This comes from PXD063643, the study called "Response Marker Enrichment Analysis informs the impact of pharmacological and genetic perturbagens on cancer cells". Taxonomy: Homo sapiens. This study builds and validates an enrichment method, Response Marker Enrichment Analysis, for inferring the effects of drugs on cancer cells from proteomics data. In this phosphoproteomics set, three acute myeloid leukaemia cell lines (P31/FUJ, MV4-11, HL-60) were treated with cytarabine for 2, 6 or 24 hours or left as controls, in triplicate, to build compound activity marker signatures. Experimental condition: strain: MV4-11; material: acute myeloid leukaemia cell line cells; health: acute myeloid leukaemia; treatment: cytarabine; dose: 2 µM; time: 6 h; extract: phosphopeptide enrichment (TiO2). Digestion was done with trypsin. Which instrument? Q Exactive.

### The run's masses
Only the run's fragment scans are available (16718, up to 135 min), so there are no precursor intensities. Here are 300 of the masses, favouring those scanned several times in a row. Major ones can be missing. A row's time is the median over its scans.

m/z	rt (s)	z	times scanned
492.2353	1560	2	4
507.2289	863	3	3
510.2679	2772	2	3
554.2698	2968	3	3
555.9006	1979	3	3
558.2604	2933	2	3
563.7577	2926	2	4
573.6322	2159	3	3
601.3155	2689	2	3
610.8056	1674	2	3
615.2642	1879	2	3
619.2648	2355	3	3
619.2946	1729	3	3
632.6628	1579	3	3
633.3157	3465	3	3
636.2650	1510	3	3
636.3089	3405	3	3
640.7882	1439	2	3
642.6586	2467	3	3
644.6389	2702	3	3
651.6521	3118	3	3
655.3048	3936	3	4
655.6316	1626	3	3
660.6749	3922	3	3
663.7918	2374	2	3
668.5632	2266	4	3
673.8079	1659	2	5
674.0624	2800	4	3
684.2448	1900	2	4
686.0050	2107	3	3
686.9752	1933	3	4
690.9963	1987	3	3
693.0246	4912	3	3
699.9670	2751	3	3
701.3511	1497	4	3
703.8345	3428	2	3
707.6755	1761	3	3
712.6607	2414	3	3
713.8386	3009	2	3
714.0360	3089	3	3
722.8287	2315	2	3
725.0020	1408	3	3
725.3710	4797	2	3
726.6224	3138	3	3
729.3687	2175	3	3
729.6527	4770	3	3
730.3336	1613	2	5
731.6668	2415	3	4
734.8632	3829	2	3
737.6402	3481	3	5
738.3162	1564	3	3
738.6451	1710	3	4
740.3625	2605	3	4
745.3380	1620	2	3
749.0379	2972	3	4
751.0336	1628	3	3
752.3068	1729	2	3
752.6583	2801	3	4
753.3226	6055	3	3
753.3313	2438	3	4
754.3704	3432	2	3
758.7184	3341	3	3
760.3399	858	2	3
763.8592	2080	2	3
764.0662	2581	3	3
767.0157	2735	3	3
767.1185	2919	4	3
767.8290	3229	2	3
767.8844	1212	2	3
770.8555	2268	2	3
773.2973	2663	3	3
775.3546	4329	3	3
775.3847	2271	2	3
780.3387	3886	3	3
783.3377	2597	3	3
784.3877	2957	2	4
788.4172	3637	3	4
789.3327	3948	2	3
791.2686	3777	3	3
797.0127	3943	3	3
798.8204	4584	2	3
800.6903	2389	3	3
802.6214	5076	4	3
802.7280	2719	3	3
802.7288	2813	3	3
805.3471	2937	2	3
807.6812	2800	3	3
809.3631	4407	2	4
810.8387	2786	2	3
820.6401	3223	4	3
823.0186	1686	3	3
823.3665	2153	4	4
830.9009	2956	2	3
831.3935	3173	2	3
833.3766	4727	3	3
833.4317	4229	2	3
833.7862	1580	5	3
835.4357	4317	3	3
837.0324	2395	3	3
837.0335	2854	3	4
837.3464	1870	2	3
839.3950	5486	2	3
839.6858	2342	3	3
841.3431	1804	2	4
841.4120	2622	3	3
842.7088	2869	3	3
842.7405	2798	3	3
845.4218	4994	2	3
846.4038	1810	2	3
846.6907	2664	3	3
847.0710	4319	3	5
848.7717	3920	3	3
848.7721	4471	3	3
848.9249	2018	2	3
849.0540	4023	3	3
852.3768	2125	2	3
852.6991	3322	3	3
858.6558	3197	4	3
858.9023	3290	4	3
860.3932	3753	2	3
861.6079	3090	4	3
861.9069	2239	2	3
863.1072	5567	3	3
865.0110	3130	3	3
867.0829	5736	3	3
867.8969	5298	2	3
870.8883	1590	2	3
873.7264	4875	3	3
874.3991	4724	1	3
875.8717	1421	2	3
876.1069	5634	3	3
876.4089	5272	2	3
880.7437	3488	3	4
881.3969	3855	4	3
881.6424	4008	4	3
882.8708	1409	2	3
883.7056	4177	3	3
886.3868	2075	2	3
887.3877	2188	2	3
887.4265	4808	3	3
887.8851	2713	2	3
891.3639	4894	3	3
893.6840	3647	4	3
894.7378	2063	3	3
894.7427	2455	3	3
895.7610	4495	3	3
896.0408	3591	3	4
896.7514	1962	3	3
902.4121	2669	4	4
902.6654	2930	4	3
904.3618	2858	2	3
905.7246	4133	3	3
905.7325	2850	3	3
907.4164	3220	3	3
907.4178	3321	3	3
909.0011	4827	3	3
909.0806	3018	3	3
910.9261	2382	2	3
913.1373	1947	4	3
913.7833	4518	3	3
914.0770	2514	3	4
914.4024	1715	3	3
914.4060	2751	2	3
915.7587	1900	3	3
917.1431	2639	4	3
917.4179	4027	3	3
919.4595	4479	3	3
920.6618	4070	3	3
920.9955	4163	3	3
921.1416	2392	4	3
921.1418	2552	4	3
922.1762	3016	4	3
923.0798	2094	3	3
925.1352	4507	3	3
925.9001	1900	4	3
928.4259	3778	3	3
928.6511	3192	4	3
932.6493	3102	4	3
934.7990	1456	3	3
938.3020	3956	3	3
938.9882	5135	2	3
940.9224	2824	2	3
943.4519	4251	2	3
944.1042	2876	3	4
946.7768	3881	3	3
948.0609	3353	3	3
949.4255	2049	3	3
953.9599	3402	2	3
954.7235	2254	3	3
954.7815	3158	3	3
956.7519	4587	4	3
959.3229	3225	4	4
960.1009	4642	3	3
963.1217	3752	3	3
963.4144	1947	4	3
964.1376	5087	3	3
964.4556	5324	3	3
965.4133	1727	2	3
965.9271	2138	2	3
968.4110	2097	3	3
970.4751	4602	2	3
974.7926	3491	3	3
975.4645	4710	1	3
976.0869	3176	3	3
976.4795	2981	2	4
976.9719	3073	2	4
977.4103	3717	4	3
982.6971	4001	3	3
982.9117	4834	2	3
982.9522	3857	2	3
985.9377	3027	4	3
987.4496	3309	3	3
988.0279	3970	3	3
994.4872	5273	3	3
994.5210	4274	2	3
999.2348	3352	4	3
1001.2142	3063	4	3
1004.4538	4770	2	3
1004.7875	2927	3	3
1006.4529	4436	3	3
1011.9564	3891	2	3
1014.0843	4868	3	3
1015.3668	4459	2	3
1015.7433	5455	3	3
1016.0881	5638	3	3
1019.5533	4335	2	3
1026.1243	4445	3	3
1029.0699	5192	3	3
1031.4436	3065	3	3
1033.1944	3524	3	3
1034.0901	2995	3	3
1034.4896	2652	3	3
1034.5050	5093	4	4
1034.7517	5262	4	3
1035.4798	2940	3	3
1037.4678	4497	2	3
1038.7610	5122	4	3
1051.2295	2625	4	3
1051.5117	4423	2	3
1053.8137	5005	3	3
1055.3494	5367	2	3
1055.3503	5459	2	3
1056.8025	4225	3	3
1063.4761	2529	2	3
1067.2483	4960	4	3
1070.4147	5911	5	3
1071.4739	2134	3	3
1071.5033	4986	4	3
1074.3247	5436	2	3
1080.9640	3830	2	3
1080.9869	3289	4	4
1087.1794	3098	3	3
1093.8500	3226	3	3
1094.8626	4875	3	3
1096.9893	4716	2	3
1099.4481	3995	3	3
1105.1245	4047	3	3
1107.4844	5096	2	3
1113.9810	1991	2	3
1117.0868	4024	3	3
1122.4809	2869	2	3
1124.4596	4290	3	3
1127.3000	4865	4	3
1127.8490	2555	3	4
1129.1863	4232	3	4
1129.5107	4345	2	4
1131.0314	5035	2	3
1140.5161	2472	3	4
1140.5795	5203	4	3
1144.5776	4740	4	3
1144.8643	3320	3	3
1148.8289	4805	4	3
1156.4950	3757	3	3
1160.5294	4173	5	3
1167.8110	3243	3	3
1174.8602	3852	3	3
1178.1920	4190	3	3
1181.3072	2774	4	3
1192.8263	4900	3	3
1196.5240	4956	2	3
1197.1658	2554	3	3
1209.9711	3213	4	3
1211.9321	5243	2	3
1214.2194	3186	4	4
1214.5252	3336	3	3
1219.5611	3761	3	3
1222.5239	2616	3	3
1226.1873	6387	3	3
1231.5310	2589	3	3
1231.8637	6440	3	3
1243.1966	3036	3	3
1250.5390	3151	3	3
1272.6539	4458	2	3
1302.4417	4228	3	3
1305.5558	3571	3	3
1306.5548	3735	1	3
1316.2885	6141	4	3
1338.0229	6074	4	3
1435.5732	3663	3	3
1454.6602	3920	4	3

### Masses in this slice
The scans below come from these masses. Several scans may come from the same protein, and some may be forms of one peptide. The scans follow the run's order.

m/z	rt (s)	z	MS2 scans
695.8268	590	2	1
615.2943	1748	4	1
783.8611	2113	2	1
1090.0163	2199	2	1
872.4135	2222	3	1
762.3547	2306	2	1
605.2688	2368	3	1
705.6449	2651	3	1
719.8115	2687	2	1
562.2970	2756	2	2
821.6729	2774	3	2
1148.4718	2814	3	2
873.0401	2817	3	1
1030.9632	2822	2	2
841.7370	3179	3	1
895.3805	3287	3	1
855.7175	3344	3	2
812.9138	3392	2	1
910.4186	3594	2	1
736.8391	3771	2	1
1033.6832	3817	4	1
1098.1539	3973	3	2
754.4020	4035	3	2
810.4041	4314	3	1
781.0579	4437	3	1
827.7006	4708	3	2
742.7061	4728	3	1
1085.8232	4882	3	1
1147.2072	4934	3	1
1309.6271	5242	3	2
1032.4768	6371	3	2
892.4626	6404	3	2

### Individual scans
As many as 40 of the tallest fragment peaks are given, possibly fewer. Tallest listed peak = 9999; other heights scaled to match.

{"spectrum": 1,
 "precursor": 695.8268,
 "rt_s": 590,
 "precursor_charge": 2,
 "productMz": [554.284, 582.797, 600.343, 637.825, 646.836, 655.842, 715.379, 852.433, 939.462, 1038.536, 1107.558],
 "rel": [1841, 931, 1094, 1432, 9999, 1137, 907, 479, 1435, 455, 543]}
Candidate peptides:
* KGS(ph)VSHDTVQPR, probability 99%
What each peak is:
y10-H3PO4 2+ 554.284
y11-H3PO4 2+ 582.797
y5 600.343
prec-H3PO4 2+ 646.836
y6 715.379
y7 852.433
y8 939.462
y9 1038.536
y10-H3PO4 1107.558

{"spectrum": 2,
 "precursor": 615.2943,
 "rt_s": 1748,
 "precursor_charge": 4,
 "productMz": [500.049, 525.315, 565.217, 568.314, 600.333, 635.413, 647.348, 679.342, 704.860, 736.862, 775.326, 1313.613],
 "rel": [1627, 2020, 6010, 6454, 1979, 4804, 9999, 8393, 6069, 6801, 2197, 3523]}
Candidate peptides:
* SRS(ph)PGPPQVDGTPTM(ox)SLERPPR, probability 50%
* S(ph)RSPGPPQVDGTPTM(ox)SLERPPR, probability 10%
The site of the modification is ambiguous.
What each peak is (top candidate):
y4 525.315
b5 565.217
y12-CH4SO 2+ 647.348
y12 2+ 679.342
y13-CH4SO 2+ 704.860
y13 2+ 736.862

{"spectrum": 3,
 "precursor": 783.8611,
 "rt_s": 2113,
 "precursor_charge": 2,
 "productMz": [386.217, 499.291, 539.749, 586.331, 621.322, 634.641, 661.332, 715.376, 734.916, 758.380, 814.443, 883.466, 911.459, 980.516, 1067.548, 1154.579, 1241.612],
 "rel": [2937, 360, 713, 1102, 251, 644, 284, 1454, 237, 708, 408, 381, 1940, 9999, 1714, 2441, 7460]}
Candidate peptides:
* NISSSPS(ph)VESLPGGR, probability 99%
What each peak is:
y4 386.217
y5 499.291
y10 2+ 539.749
y6 586.331
y13-H3PO4 2+ 621.322
y7 715.376
y8 814.443
y9-H3PO4 883.466
y10-H3PO4 980.516
y11-H3PO4 1067.548
y12-H3PO4 1154.579
y13-H3PO4 1241.612

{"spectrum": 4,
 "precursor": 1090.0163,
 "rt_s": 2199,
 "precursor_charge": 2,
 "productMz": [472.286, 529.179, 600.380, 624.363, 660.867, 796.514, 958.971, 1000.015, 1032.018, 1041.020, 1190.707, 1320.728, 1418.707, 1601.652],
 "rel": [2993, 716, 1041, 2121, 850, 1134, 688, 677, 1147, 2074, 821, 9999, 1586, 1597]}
Candidate peptides:
* EQSSDLTPSGDVS(ph)PVKPLSR, probability 45%
* EQSSDLTPS(ph)GDVSPVKPLSR, probability 10%
The site of the modification is ambiguous.
What each peak is (top candidate):
y4 472.286
b5-H2O 529.179
y5 600.380
y13-H3PO4 2+ 660.867
y7 796.514
prec-H3PO4 2+ 1041.020
y13-H3PO4 1320.728
y13 1418.707

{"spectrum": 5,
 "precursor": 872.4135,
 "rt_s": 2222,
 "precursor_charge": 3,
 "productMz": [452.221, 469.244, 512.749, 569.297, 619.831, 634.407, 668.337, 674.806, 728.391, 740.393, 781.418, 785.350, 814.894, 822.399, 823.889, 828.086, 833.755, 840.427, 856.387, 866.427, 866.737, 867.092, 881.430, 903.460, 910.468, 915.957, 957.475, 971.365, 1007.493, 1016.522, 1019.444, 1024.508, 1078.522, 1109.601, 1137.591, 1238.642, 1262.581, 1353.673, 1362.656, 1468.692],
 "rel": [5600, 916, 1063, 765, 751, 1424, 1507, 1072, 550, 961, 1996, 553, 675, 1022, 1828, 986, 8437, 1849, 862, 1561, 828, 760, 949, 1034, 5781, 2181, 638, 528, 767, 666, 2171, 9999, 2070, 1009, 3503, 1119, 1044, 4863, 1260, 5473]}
Candidate peptides:
* RPEPSTLENITDDKYATVSS(ph)PSK, probability 45%
* RPEPSTLENITDDKYATVS(ph)SPSK, probability 20%
* RPEPSTLENITDDKYAT(ph)VSSPSK, probability 20%
* RPEPSTLENITDDKYATVSSPS(ph)K, probability 10%
The site of the modification is ambiguous.
What each peak is (top candidate):
b9 2+ 512.749
b10 2+ 569.297
b11 2+ 619.831
b6 668.337
b7 781.418
y7 785.350
y8 856.387
prec-NH3 3+ 866.737
b8 910.468
b16 2+ 915.957
b17-H2O 2+ 957.475
b9-NH3 1007.493
y9 1019.444
b9 1024.508
a10 1109.601
b10 1137.591
b11 1238.642
y11 1262.581
b12 1353.673
b13 1468.692

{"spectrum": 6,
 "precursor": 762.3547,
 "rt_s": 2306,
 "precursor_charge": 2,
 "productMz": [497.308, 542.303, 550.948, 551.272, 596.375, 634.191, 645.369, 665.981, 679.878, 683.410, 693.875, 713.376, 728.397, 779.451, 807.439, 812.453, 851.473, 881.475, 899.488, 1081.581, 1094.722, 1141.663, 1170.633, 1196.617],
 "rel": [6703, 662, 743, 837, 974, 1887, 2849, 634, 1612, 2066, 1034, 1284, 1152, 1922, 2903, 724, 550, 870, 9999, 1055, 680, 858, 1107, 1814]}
Candidate peptides:
* SAADS(ph)ISESVPVGPK, probability 90%
* S(ph)AADSISESVPVGPK, probability 5%
The site of the modification is ambiguous.
What each peak is (top candidate):
y5 497.308
y6 596.375
y7 683.410
prec-H3PO4 2+ 713.376
y8 812.453
y9-H2O 881.475
y9 899.488
y11-H3PO4 1081.581
y12-H3PO4 1196.617

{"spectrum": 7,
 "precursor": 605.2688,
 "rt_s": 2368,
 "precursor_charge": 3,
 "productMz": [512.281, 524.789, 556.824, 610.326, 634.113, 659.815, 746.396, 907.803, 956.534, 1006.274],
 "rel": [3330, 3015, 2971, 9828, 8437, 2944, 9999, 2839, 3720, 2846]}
Candidate peptides:
* TLS(ph)DPPS(ph)PLPHGPPNK, probability 50%
* T(ph)LSDPPS(ph)PLPHGPPNK, probability 40%
The site of the modification is ambiguous.
What each peak is (top candidate):
y5 512.281
y12-H3PO4 2+ 610.326
y7 746.396
y9 956.534

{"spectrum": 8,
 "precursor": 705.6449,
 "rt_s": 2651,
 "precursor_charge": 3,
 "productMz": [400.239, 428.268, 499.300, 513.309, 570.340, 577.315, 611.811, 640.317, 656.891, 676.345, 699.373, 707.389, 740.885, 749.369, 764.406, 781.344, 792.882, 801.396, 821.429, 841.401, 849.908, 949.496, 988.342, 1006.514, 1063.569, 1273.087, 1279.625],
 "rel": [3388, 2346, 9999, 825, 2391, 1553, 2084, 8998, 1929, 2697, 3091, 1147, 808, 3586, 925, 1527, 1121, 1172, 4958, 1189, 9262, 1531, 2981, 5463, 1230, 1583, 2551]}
Candidate peptides:
* GNFGGSFAGS(ph)FGGAGGHAPGVAR, probability 99%
What each peak is:
y5 499.300
y6 570.340
y14-H3PO4 2+ 611.811
y15-H3PO4 2+ 640.317
y7 707.389
y17-H3PO4 2+ 749.369
y8 764.406
y18-H3PO4 2+ 792.882
y9 821.429
y20-H3PO4 2+ 849.908
y11 949.496
y12 1006.514
y15-H3PO4 1279.625

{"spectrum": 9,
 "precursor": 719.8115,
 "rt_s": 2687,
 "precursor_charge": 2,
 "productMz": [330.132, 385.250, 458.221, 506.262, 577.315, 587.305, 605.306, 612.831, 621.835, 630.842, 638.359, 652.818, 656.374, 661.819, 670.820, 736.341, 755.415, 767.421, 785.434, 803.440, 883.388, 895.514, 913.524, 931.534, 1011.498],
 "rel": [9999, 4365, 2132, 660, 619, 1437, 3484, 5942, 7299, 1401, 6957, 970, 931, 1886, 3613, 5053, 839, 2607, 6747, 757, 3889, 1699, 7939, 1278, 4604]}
Candidate peptides:
* S(ph)PYKFPSS(ph)PLR, probability 85%
* S(ph)PYKFPS(ph)SPLR, probability 5%
The site of the modification is ambiguous.
What each peak is (top candidate):
y3 385.250
y8 2+ 506.262
b5-H3PO4 605.306
y6-H3PO4 638.359
prec-H3PO4 2+ 670.820
y6 736.341
y7-H3PO4 785.434
y8-H3PO4 913.524
y8 1011.498

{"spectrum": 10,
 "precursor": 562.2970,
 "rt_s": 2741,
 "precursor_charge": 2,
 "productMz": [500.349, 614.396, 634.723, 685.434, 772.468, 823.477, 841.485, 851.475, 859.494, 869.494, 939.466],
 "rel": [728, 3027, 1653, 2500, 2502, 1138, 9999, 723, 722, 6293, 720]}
Candidate peptides:
* AIS(ph)SANLLVR, probability 95%
What each peak is:
y4 500.349
y5 614.396
y6 685.434
y7 772.468
y8-H3PO4 841.485
y8 939.466

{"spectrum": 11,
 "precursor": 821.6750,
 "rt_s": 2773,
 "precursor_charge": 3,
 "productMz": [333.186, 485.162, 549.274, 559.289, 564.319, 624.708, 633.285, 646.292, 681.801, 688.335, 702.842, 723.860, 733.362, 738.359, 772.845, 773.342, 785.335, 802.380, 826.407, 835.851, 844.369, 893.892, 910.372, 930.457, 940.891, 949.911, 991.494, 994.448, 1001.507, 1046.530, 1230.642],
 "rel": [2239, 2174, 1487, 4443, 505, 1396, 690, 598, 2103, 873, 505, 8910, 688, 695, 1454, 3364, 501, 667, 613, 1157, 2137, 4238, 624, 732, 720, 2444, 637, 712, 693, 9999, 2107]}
Candidate peptides:
* TMFAQVES(ph)DDEEAKNEPEWK, probability 90%
What each peak is:
y2 333.186
y4 559.289
y5 688.335
y6-NH3 785.335
y6 802.380
y14-H3PO4 2+ 844.369
y15-H3PO4 2+ 893.892
y7 930.457
y8 1001.507

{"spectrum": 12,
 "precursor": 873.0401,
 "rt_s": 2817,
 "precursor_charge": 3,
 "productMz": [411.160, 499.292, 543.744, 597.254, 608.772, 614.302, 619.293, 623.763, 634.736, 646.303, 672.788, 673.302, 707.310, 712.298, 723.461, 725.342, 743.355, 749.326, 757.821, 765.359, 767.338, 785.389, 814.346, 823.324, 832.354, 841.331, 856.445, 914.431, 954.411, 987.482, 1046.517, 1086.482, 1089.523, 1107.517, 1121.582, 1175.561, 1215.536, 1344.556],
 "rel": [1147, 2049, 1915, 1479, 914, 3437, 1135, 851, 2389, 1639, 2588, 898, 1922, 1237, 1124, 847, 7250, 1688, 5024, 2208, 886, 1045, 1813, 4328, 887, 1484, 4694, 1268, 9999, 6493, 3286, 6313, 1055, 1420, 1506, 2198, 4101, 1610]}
Candidate peptides:
* SKDHFGLEGDEESTMLEDSVS(ph)PK, probability 95%
What each peak is:
y3 411.160
y5-H3PO4 499.292
b10 2+ 543.744
y5 597.254
b12 2+ 672.788
b13-H2O 2+ 707.310
y6 712.298
y7-H3PO4 743.355
b14-H2O 2+ 757.821
b7 785.389
y7-H2O 823.324
b15 2+ 832.354
y7 841.331
y8-H3PO4 856.445
b8 914.431
y8 954.411
y9-H3PO4 987.482
b10 1086.482
y11-H3PO4 1175.561
b11 1215.536
b12 1344.556

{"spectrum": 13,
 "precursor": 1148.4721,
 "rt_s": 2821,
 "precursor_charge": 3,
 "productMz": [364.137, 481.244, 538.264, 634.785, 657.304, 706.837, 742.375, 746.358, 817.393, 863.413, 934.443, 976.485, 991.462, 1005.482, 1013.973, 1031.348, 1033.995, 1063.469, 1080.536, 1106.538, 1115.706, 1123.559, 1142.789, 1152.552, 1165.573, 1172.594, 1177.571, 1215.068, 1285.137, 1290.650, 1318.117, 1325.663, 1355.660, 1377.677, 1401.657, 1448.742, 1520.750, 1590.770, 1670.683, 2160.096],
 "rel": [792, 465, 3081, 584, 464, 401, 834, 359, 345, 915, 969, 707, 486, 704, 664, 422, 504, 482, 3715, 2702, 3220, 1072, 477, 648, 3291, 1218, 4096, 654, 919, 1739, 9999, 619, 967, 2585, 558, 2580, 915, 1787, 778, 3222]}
Candidate peptides:
* RGSDAS(ph)DFDLLETQSAC(cam)SDTSESSAAGGQGNSR, probability 15%
* RGS(ph)DASDFDLLETQSAC(cam)SDTSESSAAGGQGNSR, probability 15%
* RGSDASDFDLLETQS(ph)AC(cam)SDTSESSAAGGQGNSR, probability 10%
* RGSDASDFDLLET(ph)QSAC(cam)SDTSESSAAGGQGNSR, probability 5%
The site of the modification is ambiguous.
What each peak is (top candidate):
y7-H2O 657.304
y8 746.358
y9 817.393
y11 991.462
b9 1031.348
prec-NH3 3+ 1142.789
y17 1670.683

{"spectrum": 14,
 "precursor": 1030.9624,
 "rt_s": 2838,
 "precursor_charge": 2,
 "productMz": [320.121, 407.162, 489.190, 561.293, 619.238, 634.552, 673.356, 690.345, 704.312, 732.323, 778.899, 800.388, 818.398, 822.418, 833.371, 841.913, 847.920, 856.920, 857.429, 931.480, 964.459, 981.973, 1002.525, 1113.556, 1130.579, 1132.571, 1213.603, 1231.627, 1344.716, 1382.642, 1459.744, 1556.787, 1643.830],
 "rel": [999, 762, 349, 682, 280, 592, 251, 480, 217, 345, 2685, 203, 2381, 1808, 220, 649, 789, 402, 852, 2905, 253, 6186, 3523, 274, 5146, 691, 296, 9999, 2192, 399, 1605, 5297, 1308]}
Candidate peptides:
* SYS(ph)SPDITQAIQEEEKR, probability 90%
* S(ph)YSSPDITQAIQEEEKR, probability 5%
The site of the modification is ambiguous.
What each peak is (top candidate):
b3-H3PO4 320.121
b4-H3PO4 407.162
y4 561.293
b6-H3PO4 619.238
y5 690.345
b7-H3PO4 732.323
y13 2+ 778.899
y6-H2O 800.388
y6 818.398
y14 2+ 822.418
b8-H3PO4 833.371
y15-H3PO4 2+ 856.920
y7 931.480
prec-H3PO4 2+ 981.973
y8 1002.525
y9-NH3 1113.556
y9 1130.579
y10-H2O 1213.603
y10 1231.627
y11 1344.716
y12 1459.744
y13 1556.787
y14 1643.830

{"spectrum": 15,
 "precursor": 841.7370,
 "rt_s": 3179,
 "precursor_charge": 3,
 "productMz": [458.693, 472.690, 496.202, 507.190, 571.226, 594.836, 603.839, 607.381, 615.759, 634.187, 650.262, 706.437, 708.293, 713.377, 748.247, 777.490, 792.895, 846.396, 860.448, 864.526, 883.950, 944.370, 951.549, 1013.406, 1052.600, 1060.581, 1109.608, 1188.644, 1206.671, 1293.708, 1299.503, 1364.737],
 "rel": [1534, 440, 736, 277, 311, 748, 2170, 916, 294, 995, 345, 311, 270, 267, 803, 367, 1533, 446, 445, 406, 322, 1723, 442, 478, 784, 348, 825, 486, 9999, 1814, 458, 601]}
Candidate peptides:
* SMAHS(ph)PGPVSQASPGTSSAVLFLSK, probability 85%
* S(ph)MAHSPGPVSQASPGTSSAVLFLSK, probability 10%
The site of the modification is ambiguous.
What each peak is (top candidate):
b9 2+ 472.690
b5-H3PO4 496.202
b10-H2O 2+ 507.190
b11-H2O 2+ 571.226
y12-H2O 2+ 594.836
y12 2+ 603.839
y5 607.381
b12 2+ 615.759
b7-H3PO4 650.262
y6 706.437
b7 748.247
y7 777.490
b9-H3PO4 846.396
y8 864.526
b9 944.370
y9 951.549
b10-H2O 1013.406
y10 1052.600
y11 1109.608
y12-H2O 1188.644
y12 1206.671
y13 1293.708
b13-H2O 1299.503
y14 1364.737

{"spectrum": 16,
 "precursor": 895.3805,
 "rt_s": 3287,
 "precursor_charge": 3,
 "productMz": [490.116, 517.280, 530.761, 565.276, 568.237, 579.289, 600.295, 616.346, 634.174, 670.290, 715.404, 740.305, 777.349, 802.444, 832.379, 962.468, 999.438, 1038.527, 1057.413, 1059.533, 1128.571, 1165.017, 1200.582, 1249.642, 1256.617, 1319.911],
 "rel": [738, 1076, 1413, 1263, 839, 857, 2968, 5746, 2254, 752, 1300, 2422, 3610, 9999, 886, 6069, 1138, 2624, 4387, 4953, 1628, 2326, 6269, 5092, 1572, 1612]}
Candidate peptides:
* MKPPAAC(cam)AGDMADAAS(ph)PC(cam)SVVNDLR, probability 90%
What each peak is:
y4 517.280
b6-NH3 579.289
y11-H3PO4 2+ 600.295
y5 616.346
y6 715.404
y7 802.444
y8 962.468
b10 999.438
y9 1059.533

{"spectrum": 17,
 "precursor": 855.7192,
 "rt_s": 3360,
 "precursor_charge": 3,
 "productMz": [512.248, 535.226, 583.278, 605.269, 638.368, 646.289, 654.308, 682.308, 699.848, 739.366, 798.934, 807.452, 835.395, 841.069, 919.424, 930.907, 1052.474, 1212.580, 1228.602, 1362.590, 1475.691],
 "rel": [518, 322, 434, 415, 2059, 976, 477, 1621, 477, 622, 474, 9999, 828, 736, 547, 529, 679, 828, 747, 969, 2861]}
Candidate peptides: no reliable match

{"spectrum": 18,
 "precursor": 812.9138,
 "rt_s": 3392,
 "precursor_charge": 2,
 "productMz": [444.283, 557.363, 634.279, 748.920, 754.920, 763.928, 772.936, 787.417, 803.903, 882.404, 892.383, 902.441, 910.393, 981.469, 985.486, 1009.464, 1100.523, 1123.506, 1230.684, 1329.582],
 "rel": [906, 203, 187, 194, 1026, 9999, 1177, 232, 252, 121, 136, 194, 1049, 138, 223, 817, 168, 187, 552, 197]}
Candidate peptides:
* EGHTEGGELVNELLK, probability 60%
What each peak is:
prec-H2O 2+ 803.903
b9-H2O 892.383
b9 910.393
a10 981.469
b10 1009.464
b11 1123.506

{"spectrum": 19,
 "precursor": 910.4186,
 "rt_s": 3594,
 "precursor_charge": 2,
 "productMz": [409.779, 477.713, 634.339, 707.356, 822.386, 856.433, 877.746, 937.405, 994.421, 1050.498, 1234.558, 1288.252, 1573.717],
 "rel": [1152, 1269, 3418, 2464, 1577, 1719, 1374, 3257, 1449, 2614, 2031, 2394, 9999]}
Candidate peptides:
* GTVQEAGTLLS(ph)S(ph)KNVR, probability 10%
* GTVQEAGT(ph)LLS(ph)SKNVR, probability 5%
* GTVQEAGT(ph)LLSS(ph)KNVR, probability 5%
The site of the modification is ambiguous.
What each peak is (top candidate):
y14-H2O 2+ 822.386
y10 1234.558

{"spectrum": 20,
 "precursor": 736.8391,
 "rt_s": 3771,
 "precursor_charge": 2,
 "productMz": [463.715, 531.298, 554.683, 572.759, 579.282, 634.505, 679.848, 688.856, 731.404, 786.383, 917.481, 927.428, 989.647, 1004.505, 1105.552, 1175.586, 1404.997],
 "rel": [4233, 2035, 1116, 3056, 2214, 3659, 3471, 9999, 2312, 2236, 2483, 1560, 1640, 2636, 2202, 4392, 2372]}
Candidate peptides:
* S(ph)LSTSGESLYHVL, probability 80%
* SLS(ph)TSGESLYHVL, probability 20%
The site of the modification is ambiguous.
What each peak is (top candidate):
y4 531.298
b11-H3PO4 2+ 572.759
y6 731.404
y8 917.481
y9 1004.505
y10 1105.552

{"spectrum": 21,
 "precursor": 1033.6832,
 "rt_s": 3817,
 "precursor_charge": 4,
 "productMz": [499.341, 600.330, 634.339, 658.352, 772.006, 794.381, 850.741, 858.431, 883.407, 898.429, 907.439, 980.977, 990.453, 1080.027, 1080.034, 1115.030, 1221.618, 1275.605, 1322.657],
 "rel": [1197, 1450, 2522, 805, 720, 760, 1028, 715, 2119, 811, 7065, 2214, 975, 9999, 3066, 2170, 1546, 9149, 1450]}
Candidate peptides:
* IFDEVM(ox)GC(cam)FSDS(ph)PPQS(ph)PTFPEAGHTSLYDEDKVPR, probability 60%
* IFDEVM(ox)GC(cam)FS(ph)DSPPQS(ph)PTFPEAGHTSLYDEDKVPR, probability 20%
* IFDEVM(ox)GC(cam)FS(ph)DS(ph)PPQSPTFPEAGHTSLYDEDKVPR, probability 5%
The site of the modification is ambiguous.
What each peak is (top candidate):
y4 499.341
y14 2+ 794.381
y7 858.431
y23 3+ 883.407
y16-H2O 2+ 898.429
y16 2+ 907.439
y17 2+ 980.977
y19 2+ 1080.027
y10 1221.618
y23-H3PO4 2+ 1275.605
y11 1322.657

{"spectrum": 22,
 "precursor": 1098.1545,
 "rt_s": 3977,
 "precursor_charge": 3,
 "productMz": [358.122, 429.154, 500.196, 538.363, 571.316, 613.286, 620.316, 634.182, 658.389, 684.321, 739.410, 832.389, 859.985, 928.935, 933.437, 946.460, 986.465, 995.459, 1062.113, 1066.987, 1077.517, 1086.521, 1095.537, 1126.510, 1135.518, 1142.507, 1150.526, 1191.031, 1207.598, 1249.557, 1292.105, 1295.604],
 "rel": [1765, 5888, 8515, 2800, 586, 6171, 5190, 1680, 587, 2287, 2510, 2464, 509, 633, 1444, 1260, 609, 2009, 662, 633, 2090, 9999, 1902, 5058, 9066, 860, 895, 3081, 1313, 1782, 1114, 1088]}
Candidate peptides:
* (ac)-ADEAALALQPGGS(ph)PSAAGADREAASS(ph)PAGEPLR, probability 60%
* (ac)-ADEAALALQPGGS(ph)PSAAGADREAAS(ph)SPAGEPLR, probability 15%
* (ac)-ADEAALALQPGGS(ph)PS(ph)AAGADREAASSPAGEPLR, probability 10%
The site of the modification is ambiguous.
What each peak is (top candidate):
b3 358.122
b4 429.154
b5 500.196
y5 571.316
b6 613.286
b7 684.321
y7 739.410
y16 2+ 832.389
y20-H3PO4 2+ 946.460
y20-H2O 2+ 986.465
y20 2+ 995.459
y11 1135.518
b24 2+ 1150.526

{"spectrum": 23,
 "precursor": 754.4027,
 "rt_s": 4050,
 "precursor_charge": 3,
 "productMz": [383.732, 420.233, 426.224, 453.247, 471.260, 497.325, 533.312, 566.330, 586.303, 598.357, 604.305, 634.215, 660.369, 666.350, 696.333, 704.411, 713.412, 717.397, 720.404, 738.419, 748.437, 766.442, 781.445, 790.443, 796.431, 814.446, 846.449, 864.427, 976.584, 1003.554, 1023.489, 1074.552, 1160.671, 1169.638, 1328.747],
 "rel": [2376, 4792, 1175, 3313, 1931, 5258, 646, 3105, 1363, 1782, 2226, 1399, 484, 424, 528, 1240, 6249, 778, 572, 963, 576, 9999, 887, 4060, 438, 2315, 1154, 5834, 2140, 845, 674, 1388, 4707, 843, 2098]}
Candidate peptides:
* AGGTALLPGPPAPSPLPAT(ph)PLSAK, probability 70%
* AGGTALLPGPPAPSPLPATPLS(ph)AK, probability 15%
The site of the modification is ambiguous.
What each peak is (top candidate):
y8-H3PO4 2+ 383.732
b6-H2O 453.247
b6 471.260
b7-H2O 566.330
y6-H3PO4 598.357
y6 696.333
y15-H3PO4 2+ 713.412
b9-H2O 720.404
b9 738.419
y8-H3PO4 766.442
y17-H3PO4 2+ 790.443
y8 864.427
y10-H3PO4 976.584
b12 1003.554
y10 1074.552
y12-H3PO4 1160.671
b14-H2O 1169.638
y14-H3PO4 1328.747

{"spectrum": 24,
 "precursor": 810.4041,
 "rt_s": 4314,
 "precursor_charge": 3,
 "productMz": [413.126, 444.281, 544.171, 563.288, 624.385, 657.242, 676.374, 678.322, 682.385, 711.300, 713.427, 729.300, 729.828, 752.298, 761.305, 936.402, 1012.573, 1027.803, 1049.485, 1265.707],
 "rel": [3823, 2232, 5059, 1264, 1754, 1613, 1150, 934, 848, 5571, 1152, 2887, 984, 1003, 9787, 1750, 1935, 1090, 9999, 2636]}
Candidate peptides:
* QLDEVLAS(ph)IDALT(ph)EVVAAVKGK, probability 60%
What each peak is:
b8 936.402
b9 1049.485
y12 1265.707

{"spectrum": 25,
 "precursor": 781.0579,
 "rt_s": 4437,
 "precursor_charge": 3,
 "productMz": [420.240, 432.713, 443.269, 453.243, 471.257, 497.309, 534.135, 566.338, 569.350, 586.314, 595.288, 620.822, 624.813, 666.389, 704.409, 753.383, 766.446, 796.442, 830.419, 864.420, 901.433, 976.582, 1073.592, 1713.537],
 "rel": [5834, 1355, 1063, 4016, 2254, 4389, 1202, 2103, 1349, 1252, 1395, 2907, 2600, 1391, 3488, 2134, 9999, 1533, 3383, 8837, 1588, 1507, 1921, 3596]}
Candidate peptides:
* AGGTALLPGPPAPS(ph)PLPATPLS(ph)AK, probability 90%
What each peak is:
y8 2+ 432.713
b6-H2O 453.243
b6 471.257
y5-H3PO4 497.309
b7-H2O 566.338
y5 595.288
y12-H3PO4 2+ 620.822
y15-H3PO4 2+ 753.383
y8-H3PO4 766.446
y17-H3PO4 2+ 830.419
y8 864.420
y10-H3PO4 976.582

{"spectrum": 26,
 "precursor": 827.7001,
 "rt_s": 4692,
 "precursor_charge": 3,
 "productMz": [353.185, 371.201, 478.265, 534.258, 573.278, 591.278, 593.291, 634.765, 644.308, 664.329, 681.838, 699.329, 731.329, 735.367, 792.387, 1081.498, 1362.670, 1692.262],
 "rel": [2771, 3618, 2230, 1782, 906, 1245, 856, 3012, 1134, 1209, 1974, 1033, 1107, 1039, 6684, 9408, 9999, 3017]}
Candidate peptides:
* (ac)-SLQYGAEETPLAGS(ph)YGAADSFPK, probability 90%
What each peak is:
b3-H2O 353.185
y4 478.265
b4 534.258
b5 591.278
y5 593.291
b6-H2O 644.308
y6 664.329
y14-H3PO4 2+ 681.838
y7 735.367
y8 792.387
y11-H3PO4 1081.498
y14-H3PO4 1362.670

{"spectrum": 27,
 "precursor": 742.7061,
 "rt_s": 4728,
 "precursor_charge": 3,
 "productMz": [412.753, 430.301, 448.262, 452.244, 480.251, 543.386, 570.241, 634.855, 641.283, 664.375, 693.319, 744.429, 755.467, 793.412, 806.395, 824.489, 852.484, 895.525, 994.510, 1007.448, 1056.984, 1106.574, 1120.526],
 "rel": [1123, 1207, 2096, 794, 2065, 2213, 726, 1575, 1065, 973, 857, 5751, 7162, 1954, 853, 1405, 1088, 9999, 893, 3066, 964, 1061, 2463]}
Candidate peptides:
* ADGAPSAAPPDGLLAS(ph)PDLGLLK, probability 90%
What each peak is:
y8-H3PO4 2+ 412.753
y4 430.301
y9-H3PO4 2+ 448.262
y5 543.386
b7 570.241
b8 641.283
y15-H3PO4 2+ 744.429
y7 755.467
y15 2+ 793.412
y8-H3PO4 824.489
y9-H3PO4 895.525
b12 1007.448
y10 1106.574
b13 1120.526

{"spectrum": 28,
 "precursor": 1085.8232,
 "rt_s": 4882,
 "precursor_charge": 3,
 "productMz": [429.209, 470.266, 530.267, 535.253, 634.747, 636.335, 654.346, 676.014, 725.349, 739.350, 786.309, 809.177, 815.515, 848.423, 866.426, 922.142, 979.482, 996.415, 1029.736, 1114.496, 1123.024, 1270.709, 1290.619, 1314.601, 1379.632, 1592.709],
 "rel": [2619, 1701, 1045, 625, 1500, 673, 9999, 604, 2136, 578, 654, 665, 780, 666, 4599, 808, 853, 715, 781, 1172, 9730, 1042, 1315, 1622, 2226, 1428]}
Candidate peptides:
* (ac)-AALMTPGTGAPPAPGDFSGEGS(ph)QGLPDPSPEPK, probability 55%
* (ac)-AALMTPGTGAPPAPGDFS(ph)GEGSQGLPDPSPEPK, probability 5%
The site of the modification is ambiguous.
What each peak is (top candidate):
b4 429.209
y4 470.266
b5 530.267
int. PPAPGD 535.253
y6-H2O 636.335
y6 654.346
y8-H2O 848.423
y8 866.426
y22-H2O 2+ 1114.496
y23-H3PO4 2+ 1123.024
y13-H3PO4 1290.619
y28-H3PO4 2+ 1314.601

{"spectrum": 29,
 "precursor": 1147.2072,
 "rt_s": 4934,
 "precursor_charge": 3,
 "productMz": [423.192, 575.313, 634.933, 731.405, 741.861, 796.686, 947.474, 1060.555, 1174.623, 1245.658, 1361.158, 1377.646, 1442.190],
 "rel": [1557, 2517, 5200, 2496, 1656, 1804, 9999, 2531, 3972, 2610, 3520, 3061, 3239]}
Candidate peptides:
* SLEQYDQVLDGAHGAS(ph)LTDLANLSEGVSLAER via the M+1 peak, probability 20%
* SLEQYDQVLDGAHGASLT(ph)DLANLSEGVSLAER via the M+1 peak, probability 20%
* S(ph)LEQYDQVLDGAHGASLTDLANLSEGVSLAER via the M+1 peak, probability 10%
* SLEQY(ph)DQVLDGAHGASLTDLANLSEGVSLAER via the M+1 peak, probability 10%
The site of the modification is ambiguous.
What each peak is (top candidate):
y5 575.313
y7 731.405
y9 947.474
y10 1060.555
y11 1174.623
y12 1245.658
y28-H3PO4 2+ 1442.190

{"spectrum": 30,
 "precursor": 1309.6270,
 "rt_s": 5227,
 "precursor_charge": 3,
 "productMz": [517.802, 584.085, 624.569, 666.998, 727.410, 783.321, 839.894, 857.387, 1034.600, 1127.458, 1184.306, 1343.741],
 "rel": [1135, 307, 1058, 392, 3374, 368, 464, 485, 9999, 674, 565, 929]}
Candidate peptides: not identified

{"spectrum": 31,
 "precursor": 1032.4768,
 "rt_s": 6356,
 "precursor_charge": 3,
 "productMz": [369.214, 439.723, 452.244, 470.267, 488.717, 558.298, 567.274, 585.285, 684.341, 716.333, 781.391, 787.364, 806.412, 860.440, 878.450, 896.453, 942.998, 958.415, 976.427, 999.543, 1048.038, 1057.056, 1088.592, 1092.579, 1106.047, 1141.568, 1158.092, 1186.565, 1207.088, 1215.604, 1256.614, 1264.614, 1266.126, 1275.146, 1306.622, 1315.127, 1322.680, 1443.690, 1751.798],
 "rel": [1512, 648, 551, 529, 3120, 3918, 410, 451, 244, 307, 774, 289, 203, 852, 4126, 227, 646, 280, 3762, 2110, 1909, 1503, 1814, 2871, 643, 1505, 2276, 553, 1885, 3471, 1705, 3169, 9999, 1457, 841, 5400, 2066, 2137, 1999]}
Candidate peptides:
* (ac)-AAAITDMADLEELSRLS(ph)PLPPGS(ph)PGSAAR, probability 75%
* (ac)-AAAITDMADLEELS(ph)RLSPLPPGS(ph)PGSAAR, probability 15%
The site of the modification is ambiguous.
What each peak is (top candidate):
b4 369.214
y10-H3PO4 2+ 439.723
b5-H2O 452.244
b5 470.267
y10 2+ 488.717
y6 558.298
b6-H2O 567.274
b6 585.285
y8-H3PO4 684.341
b7 716.333
y9-H3PO4 781.391
b8 787.364
y16-H3PO4 2+ 806.412
y10-H3PO4 878.450
y10-H2O 958.415
y10 976.427
y12-H3PO4 1088.592
y21-H3PO4 2+ 1106.047
y22-H3PO4 2+ 1141.568
y12 1186.565
y23-H3PO4 2+ 1207.088
y24-H3PO4 2+ 1264.614
y25-H3PO4 2+ 1315.127

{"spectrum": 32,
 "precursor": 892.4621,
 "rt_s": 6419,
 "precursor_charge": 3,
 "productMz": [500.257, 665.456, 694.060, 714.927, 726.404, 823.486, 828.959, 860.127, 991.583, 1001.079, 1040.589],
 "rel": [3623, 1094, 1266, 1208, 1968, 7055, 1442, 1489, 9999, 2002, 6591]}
Candidate peptides:
* AFLS(ph)PPTLLEGPLRLS(ph)PLLPGGGGR, probability 60%
What each peak is:
y6 500.257
y15-H3PO4 2+ 714.927
y14-H2O 2+ 726.404
y9 823.486
y20-H3PO4 2+ 991.583
y20 2+ 1040.589

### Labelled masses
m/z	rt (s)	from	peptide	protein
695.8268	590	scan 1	KGS(ph)VSHDTVQPR	REPS1
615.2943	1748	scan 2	SRS(ph)PGPPQVDGTPTM(ox)SLERPPR (only a guess)	PIK3AP1, if the peptide is right
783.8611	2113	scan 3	NISSSPS(ph)VESLPGGR	TBC1D5
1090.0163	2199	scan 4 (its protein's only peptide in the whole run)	EQSSDLTPSGDVS(ph)PVKPLSR (only a guess)	DGCR8, if the peptide is right (rests on one peptide)
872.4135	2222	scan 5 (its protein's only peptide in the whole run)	RPEPSTLENITDDKYATVSS(ph)PSK (site uncertain)	OTUD4 (rests on one peptide)
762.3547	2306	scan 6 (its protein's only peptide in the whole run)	SAADS(ph)ISESVPVGPK (site uncertain)	USP5 (rests on one peptide)
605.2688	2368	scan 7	TLS(ph)DPPS(ph)PLPHGPPNK (site uncertain)	ASAP1
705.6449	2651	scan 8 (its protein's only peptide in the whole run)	GNFGGSFAGS(ph)FGGAGGHAPGVAR	HNRNPM (rests on one peptide)
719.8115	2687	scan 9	S(ph)PYKFPSS(ph)PLR (site uncertain)	RB1
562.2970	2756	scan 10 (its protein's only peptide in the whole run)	AIS(ph)SANLLVR	EML3 (rests on one peptide)
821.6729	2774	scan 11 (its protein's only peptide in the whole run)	TMFAQVES(ph)DDEEAKNEPEWK	WDR70 (rests on one peptide)
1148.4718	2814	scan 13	RGSDAS(ph)DFDLLETQSAC(cam)SDTSESSAAGGQGNSR (only a guess)	MACF1, if the peptide is right
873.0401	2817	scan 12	SKDHFGLEGDEESTMLEDSVS(ph)PK	TLN1
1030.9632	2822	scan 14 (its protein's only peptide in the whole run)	SYS(ph)SPDITQAIQEEEKR (site uncertain)	USP8 (rests on one peptide)
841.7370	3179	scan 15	SMAHS(ph)PGPVSQASPGTSSAVLFLSK (site uncertain)	MICAL1
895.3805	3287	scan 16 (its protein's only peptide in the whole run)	MKPPAAC(cam)AGDMADAAS(ph)PC(cam)SVVNDLR	THOP1 (rests on one peptide)
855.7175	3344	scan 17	unlabelled	-
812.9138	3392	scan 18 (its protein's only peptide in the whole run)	EGHTEGGELVNELLK (uncertain)	ZNF557, if the peptide is right (rests on one peptide)
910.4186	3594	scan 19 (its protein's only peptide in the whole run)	GTVQEAGTLLS(ph)S(ph)KNVR (only a guess)	ANKMY2, if the peptide is right (rests on one peptide)
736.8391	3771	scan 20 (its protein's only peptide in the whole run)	S(ph)LSTSGESLYHVL (site uncertain)	DNAJC5 (rests on one peptide)
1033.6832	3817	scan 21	IFDEVM(ox)GC(cam)FSDS(ph)PPQS(ph)PTFPEAGHTSLYDEDKVPR (site uncertain)	ACACA
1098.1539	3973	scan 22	(ac)-ADEAALALQPGGS(ph)PSAAGADREAASS(ph)PAGEPLR (site uncertain)	SIRT1
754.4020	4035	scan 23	AGGTALLPGPPAPSPLPAT(ph)PLSAK (site uncertain)	ARHGEF18
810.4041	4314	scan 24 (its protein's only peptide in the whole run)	QLDEVLAS(ph)IDALT(ph)EVVAAVKGK (uncertain)	HAO2, if the peptide is right (rests on one peptide)
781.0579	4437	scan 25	AGGTALLPGPPAPS(ph)PLPATPLS(ph)AK	ARHGEF18
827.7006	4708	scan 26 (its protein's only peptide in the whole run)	(ac)-SLQYGAEETPLAGS(ph)YGAADSFPK	RRAGC (rests on one peptide)
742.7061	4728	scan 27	ADGAPSAAPPDGLLAS(ph)PDLGLLK	JUND
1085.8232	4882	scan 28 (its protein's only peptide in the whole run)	(ac)-AALMTPGTGAPPAPGDFSGEGS(ph)QGLPDPSPEPK (uncertain)	TYMP, if the peptide is right (rests on one peptide)
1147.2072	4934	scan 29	SLEQYDQVLDGAHGAS(ph)LTDLANLSEGVSLAER via the M+1 peak (only a guess)	EPS15L1, if the peptide is right
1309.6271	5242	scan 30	unlabelled	-
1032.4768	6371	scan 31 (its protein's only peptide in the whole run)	(ac)-AAAITDMADLEELSRLS(ph)PLPPGS(ph)PGSAAR (site uncertain)	AEBP2 (rests on one peptide)
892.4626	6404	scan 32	AFLS(ph)PPTLLEGPLRLS(ph)PLLPGGGGR (uncertain)	MIA2, if the peptide is right